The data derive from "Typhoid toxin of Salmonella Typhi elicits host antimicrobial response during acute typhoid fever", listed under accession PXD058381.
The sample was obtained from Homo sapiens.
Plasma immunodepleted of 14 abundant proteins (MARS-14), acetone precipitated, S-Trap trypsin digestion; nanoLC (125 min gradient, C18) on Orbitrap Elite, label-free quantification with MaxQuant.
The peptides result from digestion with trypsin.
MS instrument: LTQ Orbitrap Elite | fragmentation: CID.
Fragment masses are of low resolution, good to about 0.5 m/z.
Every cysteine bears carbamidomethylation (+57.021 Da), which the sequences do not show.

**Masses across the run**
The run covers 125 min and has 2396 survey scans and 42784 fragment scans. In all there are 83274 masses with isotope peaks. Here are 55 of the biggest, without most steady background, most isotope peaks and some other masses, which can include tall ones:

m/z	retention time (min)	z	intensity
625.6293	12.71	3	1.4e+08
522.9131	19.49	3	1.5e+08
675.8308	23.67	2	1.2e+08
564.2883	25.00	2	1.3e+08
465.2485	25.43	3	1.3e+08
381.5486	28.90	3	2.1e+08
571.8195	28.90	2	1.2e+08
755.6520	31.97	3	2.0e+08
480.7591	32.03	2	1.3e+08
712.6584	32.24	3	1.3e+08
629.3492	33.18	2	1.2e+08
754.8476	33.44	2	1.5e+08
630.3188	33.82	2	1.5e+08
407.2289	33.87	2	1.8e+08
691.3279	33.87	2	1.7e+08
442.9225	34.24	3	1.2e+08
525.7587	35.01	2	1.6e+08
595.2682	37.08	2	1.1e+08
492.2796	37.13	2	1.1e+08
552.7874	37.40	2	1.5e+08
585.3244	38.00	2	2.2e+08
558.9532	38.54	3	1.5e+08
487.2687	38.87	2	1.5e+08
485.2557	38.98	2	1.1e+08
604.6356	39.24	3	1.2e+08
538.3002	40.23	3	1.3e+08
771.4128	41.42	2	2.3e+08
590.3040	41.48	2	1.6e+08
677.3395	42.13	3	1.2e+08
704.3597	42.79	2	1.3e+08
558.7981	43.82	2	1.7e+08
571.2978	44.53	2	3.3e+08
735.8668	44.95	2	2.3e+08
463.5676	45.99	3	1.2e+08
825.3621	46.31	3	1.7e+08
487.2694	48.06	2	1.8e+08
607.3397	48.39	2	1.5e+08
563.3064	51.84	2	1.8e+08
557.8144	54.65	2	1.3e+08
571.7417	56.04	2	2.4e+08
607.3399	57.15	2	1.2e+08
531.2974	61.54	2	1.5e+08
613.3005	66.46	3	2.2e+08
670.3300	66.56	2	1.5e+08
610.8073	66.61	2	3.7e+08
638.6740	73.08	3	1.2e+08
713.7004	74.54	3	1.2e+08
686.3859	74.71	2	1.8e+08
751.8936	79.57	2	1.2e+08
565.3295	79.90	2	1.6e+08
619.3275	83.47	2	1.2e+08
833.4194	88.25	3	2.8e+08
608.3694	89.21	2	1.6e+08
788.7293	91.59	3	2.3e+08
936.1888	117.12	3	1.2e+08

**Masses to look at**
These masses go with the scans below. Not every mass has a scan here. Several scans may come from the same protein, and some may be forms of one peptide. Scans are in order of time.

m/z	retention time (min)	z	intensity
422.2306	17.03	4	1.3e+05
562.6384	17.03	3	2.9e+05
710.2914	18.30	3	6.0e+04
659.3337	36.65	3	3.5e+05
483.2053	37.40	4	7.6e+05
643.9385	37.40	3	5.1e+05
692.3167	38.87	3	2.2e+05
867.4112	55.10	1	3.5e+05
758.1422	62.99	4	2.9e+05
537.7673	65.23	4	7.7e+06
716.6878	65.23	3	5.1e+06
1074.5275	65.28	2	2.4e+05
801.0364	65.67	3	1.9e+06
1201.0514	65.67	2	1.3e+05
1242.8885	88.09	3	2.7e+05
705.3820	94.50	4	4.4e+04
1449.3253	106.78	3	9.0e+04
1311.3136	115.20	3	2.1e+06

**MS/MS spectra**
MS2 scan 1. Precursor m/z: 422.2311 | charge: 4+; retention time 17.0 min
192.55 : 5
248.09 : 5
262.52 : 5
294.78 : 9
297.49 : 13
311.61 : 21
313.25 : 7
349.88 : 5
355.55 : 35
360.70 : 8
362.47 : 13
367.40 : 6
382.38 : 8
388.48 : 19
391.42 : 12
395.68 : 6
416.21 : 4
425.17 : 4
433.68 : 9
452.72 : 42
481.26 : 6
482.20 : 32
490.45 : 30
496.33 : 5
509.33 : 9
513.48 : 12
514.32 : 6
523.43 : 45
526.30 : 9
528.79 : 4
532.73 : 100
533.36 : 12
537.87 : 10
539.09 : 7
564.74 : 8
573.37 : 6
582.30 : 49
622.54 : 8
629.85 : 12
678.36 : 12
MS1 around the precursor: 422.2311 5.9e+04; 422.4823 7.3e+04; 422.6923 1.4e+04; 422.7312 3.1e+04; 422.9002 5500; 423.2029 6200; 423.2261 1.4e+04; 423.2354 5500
First choice: AKIPLVTNEECQKR (confidence 99%)
Ions assigned: 311.61 (b6^2), 313.25 (b3), 355.55 (y8^3), 360.70 (y5^2), 362.47 (b7^2), 425.17 (y6^2), 482.20 (y7^2), 523.43 (b5), 532.73 (y8^2), 582.30 (y9^2), 622.54 (b6), 629.85 (y10-18^2), 678.36 (y11-18^2)

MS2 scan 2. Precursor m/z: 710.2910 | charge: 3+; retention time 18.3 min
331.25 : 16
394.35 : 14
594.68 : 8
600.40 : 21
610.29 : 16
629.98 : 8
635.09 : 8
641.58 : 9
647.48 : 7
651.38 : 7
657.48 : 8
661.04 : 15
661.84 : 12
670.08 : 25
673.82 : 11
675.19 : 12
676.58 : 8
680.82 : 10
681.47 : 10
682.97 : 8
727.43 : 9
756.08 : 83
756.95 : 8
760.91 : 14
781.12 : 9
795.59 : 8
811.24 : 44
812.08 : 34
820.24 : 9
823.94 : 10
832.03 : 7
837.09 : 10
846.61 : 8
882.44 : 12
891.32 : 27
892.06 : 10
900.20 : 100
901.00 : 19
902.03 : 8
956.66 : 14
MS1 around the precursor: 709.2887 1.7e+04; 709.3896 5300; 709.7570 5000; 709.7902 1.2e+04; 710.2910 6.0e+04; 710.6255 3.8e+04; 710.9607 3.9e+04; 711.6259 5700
First choice: CGICQGDGSSCTHVTGNYR (confidence 99%)
Ions assigned: 331.25 (b3), 600.40 (y16^3), 610.29 (y5), 641.58 (y11^2), 670.08 (y12^2), 727.43 (y13^2), 756.08 (y14^2), 811.24 (b15^2), 820.24 (y15^2 or a8), 846.61 (y7), 900.20 (y16^2), 956.66 (y17^2)

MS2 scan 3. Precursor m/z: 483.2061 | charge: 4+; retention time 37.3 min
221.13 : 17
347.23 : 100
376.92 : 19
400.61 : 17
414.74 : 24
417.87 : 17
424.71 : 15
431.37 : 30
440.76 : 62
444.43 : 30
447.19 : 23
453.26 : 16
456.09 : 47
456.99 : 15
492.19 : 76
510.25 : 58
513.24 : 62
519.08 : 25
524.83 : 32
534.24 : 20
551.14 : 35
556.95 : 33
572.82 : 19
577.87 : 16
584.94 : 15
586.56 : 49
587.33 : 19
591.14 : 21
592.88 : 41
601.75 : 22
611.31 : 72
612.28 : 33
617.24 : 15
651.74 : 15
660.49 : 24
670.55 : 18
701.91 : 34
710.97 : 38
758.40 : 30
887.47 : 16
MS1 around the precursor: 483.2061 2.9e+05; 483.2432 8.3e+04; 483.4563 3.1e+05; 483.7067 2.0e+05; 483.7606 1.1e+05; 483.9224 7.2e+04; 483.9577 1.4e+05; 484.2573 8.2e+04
First choice: CTDDVHCHFFTYATR (confidence 99%)
Ions assigned: 347.23 (y3), 440.76 (b10^3), 447.19 (y10^3), 453.26 (y7^2), 492.19 (b4), 510.25 (y4), 513.24 (b8^2), 556.95 (y13^3), 577.87 (b9-18^2), 591.14 (b5), 601.75 (y9^2), 611.31 (y5), 612.28 (y5 iso1), 660.49 (b10^2), 670.55 (y10^2), 701.91 (b11-18^2), 710.97 (b11^2), 758.40 (y6), 887.47 (y7-18)

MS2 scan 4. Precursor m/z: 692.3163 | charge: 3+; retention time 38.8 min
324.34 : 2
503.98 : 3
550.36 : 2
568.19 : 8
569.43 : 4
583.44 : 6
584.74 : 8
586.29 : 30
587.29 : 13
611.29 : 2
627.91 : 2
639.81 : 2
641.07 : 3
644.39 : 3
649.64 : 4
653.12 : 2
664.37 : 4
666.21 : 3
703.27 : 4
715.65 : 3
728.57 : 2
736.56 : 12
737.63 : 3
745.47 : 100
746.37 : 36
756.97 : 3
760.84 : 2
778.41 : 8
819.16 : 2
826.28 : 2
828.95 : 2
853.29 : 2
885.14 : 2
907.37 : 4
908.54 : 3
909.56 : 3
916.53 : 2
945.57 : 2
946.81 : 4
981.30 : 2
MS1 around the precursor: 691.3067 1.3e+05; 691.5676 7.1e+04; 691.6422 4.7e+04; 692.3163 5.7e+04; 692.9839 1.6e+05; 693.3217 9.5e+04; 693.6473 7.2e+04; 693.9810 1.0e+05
First choice: GKWTLPPECVENNENCK (confidence 99%)
Ions assigned: 503.98 (y8^2), 550.36 (y4), 584.74 (b10^2), 586.29 (b5), 587.29 (b5 iso1), 664.37 (y5), 736.56 (y12-18^2), 745.47 (y12^2), 778.41 (y6), 885.14 (b15^2), 907.37 (y7), 908.54 (y7 iso1), 945.57 (y15^2)

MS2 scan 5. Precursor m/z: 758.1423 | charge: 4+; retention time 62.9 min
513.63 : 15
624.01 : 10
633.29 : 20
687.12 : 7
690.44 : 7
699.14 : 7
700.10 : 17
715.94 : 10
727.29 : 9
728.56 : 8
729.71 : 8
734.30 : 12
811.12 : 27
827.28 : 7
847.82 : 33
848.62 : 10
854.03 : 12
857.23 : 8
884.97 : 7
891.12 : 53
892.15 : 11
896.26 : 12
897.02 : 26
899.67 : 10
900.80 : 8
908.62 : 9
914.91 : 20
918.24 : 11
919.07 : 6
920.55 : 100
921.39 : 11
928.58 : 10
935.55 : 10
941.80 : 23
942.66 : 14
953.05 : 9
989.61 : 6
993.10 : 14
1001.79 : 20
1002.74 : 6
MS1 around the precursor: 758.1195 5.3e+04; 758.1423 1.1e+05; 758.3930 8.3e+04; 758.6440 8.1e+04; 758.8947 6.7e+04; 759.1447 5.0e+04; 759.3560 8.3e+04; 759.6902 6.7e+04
First choice: NGVAQEPVHLDSPAIKHQ[Deamidated]FLLTGDTQGR (confidence 45%) / N[Deamidated]GVAQEPVHLDSPAIKHQFLLTGDTQGR (confidence 40%)
Ions assigned for the first candidate: 633.29 (y6), 734.30 (y7), 891.12 (b25^3), 920.55 (y25^3), 935.55 (y17^2), 993.10 (y18^2)

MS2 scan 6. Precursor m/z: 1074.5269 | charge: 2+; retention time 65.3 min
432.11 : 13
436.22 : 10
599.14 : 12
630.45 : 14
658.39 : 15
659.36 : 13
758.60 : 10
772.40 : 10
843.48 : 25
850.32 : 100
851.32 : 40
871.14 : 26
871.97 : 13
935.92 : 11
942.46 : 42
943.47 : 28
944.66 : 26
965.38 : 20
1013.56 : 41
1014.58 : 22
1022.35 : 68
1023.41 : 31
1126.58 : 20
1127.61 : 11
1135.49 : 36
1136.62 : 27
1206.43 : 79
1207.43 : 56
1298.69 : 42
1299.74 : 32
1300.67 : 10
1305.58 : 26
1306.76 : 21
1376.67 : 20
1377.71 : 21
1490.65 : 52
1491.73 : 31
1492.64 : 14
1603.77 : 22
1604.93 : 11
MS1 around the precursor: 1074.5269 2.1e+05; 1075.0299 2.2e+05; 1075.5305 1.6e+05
First choice: IFFHLNAVALGDGGHYTCR (confidence 99%)
Ions assigned: 436.22 (y3), 599.14 (y4), 630.45 (a5), 658.39 (b5), 772.40 (b6), 843.48 (b7), 850.32 (y7), 851.32 (y7 iso1), 871.14 (y16^2), 942.46 (b8), 943.47 (b8 iso1), 965.38 (y8), 1013.56 (b9), 1014.58 (b9 iso1), 1022.35 (y9), 1023.41 (y9 iso1), 1126.58 (b10), 1127.61 (b10 iso1), 1135.49 (y10), 1136.62 (y10 iso1), 1206.43 (y11), 1207.43 (y11 iso1), 1298.69 (b12), 1299.74 (b12 iso1), 1305.58 (y12), 1306.76 (y12 iso1), 1376.67 (y13), 1377.71 (y13 iso1), 1490.65 (y14), 1491.73 (y14 iso1), 1603.77 (y15), 1604.93 (y15 iso1)

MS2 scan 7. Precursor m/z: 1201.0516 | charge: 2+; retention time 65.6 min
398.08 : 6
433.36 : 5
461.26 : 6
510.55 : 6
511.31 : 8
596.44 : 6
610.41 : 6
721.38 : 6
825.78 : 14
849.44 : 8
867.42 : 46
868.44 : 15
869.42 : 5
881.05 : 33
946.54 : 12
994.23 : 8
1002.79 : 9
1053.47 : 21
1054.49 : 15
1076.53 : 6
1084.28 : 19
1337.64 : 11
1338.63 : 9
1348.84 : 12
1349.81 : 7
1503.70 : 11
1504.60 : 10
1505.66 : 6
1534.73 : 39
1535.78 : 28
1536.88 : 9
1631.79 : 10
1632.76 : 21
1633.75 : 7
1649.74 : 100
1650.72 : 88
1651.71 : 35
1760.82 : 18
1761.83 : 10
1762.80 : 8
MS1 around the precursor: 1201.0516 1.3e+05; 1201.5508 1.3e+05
First choice: YAYLLQPSQFHGEPCNFSDK (confidence 99%)
Ions assigned: 398.08 (b3), 511.31 (b4), 596.44 (a5), 610.41 (y5), 825.78 (y14^2), 849.44 (b7 or y7-18), 867.42 (y7), 868.44 (y7 iso1), 1002.79 (y17^2), 1053.47 (y9), 1054.49 (y9 iso1), 1084.28 (y18^2), 1337.64 (y11), 1338.63 (y11 iso1), 1348.84 (b11), 1349.81 (b11 iso1), 1534.73 (b13), 1535.78 (b13 iso1), 1631.79 (b14), 1632.76 (y14-17), 1633.75 (y14-17 iso1), 1649.74 (y14), 1650.72 (y14 iso1), 1760.82 (y15-17), 1761.83 (y15-17 iso1)

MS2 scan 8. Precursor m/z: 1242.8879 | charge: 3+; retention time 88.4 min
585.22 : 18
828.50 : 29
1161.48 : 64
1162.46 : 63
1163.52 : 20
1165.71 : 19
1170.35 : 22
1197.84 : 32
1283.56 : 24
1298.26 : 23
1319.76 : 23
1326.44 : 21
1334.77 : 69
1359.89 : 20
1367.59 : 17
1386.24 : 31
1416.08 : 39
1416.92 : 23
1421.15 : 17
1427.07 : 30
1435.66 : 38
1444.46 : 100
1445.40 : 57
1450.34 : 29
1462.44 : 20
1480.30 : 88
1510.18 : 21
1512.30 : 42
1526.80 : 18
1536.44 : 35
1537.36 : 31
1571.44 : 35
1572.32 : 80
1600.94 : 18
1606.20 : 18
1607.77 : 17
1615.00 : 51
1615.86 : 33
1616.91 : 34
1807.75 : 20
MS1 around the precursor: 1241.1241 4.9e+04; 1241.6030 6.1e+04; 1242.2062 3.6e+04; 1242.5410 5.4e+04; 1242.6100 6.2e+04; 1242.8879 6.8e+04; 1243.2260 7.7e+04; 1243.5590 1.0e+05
First choice: LSFFCLAGYTTESGRQEEQ[Deamidated]TTCTTEGWSPEPR (confidence 20%) / LSFFCLAGYTTESGRQ[Deamidated]EEQTTCTTEGWSPEPR (confidence 15%)
Ions assigned for the first candidate: 585.22 (y5), 828.50 (y7), 1170.35 (y30-18^3), 1319.76 (y11), 1334.77 (y23^2), 1416.08 (y24^2), 1444.46 (y25^2), 1450.34 (b25^2), 1480.30 (y26^2), 1536.44 (y27^2), 1571.44 (b27^2), 1606.20 (b28-18^2), 1607.77 (y28-18^2), 1615.00 (b28^2), 1807.75 (y31^2)

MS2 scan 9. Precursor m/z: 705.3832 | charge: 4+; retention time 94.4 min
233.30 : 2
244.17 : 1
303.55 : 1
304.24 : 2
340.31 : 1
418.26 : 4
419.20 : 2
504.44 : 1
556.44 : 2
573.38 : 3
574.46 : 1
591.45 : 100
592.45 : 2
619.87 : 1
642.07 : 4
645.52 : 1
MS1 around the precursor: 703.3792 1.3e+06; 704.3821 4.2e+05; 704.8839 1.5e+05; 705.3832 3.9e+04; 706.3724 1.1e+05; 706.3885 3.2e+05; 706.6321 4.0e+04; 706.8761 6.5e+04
First choice: EKVPSPHLSHLVVLTSGDTLYGLAER (confidence 60%)
Ions assigned: 591.45 (y11^2), 642.07 (y12^2)

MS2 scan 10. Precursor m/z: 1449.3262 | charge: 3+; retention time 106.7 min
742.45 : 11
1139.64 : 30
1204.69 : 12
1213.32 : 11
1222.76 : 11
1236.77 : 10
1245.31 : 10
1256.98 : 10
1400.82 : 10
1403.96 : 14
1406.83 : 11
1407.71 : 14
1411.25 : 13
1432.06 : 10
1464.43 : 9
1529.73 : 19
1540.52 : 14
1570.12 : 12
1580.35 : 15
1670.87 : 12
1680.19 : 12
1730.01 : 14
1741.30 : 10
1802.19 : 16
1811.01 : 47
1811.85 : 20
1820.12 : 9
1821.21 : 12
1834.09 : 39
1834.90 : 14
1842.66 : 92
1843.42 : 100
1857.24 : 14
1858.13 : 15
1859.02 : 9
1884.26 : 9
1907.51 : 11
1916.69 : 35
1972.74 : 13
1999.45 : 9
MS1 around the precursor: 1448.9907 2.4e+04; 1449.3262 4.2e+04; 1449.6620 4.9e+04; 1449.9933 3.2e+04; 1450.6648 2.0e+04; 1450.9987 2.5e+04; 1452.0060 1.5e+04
First choice: DTANLFPQTSLTLHMWPDTEGTFNVECLTTDHYTGGM[Oxidation]K isolated at M+1 (confidence 30%) / DTANLFPQTSLTLHMWPDTEGTFN[Deamidated]VECLTTDHYTGGM[Oxidation]K (confidence 20%)
Ions assigned for the first candidate: 742.45 (b7-17), 1245.31 (y22^2), 1403.96 (y24^2), 1670.87 (b15), 1730.01 (y30^2), 1842.66 (y32^2), 1972.74 (y34^2 or y17-17)

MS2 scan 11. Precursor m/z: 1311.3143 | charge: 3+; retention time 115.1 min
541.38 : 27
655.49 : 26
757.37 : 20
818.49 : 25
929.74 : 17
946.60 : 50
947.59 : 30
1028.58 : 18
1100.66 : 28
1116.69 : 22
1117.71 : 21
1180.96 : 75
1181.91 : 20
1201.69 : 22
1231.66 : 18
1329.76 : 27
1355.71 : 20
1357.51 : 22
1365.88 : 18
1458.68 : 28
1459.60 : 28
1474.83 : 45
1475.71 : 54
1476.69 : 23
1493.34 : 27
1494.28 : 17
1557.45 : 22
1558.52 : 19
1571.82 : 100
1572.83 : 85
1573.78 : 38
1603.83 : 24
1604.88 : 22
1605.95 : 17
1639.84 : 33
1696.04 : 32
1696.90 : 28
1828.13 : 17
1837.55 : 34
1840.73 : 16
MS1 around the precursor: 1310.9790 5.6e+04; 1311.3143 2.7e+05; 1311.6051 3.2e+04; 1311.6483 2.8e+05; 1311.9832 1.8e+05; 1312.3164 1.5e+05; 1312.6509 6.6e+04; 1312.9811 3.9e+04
First choice: GGASEHITTLAYQELPTADLMQEWGDAVQYNPAIIK isolated at M+1 (confidence 90%)
Ions assigned: 541.38 (y5), 655.49 (y6), 818.49 (y7), 946.60 (y8), 947.59 (y8 iso1), 1028.58 (y9-17), 1100.66 (b21^2), 1116.69 (y10), 1180.96 (y21^2), 1201.69 (b12), 1231.66 (y11), 1329.76 (b13), 1365.88 (y24^2), 1458.68 (b14), 1459.60 (b14 iso1), 1474.83 (y13), 1493.34 (b28^2), 1557.45 (b29^2), 1571.82 (b15), 1572.83 (b15 iso1), 1603.83 (y14), 1604.88 (y14 iso1), 1639.84 (y29^2), 1696.04 (b31^2)

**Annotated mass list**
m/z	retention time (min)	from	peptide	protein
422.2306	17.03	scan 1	AKIPLVTNEECQKR	F11
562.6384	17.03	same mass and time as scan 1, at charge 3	AKIPLVTNEECQKR	F11
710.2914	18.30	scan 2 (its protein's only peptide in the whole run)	CGICQGDGSSCTHVTGNYR	ADAMTSL2 (rests on one peptide)
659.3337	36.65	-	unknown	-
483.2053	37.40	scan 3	CTDDVHCHFFTYATR	F11
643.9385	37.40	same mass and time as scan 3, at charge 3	CTDDVHCHFFTYATR	F11
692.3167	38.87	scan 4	GKWTLPPECVENNENCK	F13B
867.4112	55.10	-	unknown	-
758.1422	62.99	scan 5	NGVAQEPVHLDSPAIKHQ[Deamidated]FLLTGDTQGR (site uncertain)	A1BG
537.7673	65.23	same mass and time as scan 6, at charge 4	IFFHLNAVALGDGGHYTCR	A1BG
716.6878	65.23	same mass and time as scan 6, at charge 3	IFFHLNAVALGDGGHYTCR	A1BG
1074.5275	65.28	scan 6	IFFHLNAVALGDGGHYTCR	A1BG
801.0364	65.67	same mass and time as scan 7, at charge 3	YAYLLQPSQFHGEPCNFSDK	C8B
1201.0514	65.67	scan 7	YAYLLQPSQFHGEPCNFSDK	C8B
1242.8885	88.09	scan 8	LSFFCLAGYTTESGRQEEQ[Deamidated]TTCTTEGWSPEPR (only a guess)	F13B, if the peptide is right
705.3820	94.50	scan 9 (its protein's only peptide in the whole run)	EKVPSPHLSHLVVLTSGDTLYGLAER (uncertain)	VPS50, if the peptide is right (rests on one peptide)
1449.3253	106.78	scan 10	DTANLFPQTSLTLHMWPDTEGTFNVECLTTDHYTGGM[Oxidation]K isolated at M+1 (only a guess)	CP, if the peptide is right
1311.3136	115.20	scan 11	GGASEHITTLAYQELPTADLMQEWGDAVQYNPAIIK isolated at M+1	C8B

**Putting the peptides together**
- Scans 1 and 3: 2 peptides of Coagulation factor XI (F11, P03951). These scans cover residues 140-154 and 535-548 of its 625 residues.
- Scans 5 and 6: 2 peptides of Alpha-1B-glycoprotein (A1BG, P04217). These scans cover residues 63-90 and 262-280 of its 495 residues.
- Scans 7 and 11: 2 peptides of Complement component C8 beta chain (C8B, P07358). These scans cover residues 86-105 and 429-464 of its 591 residues.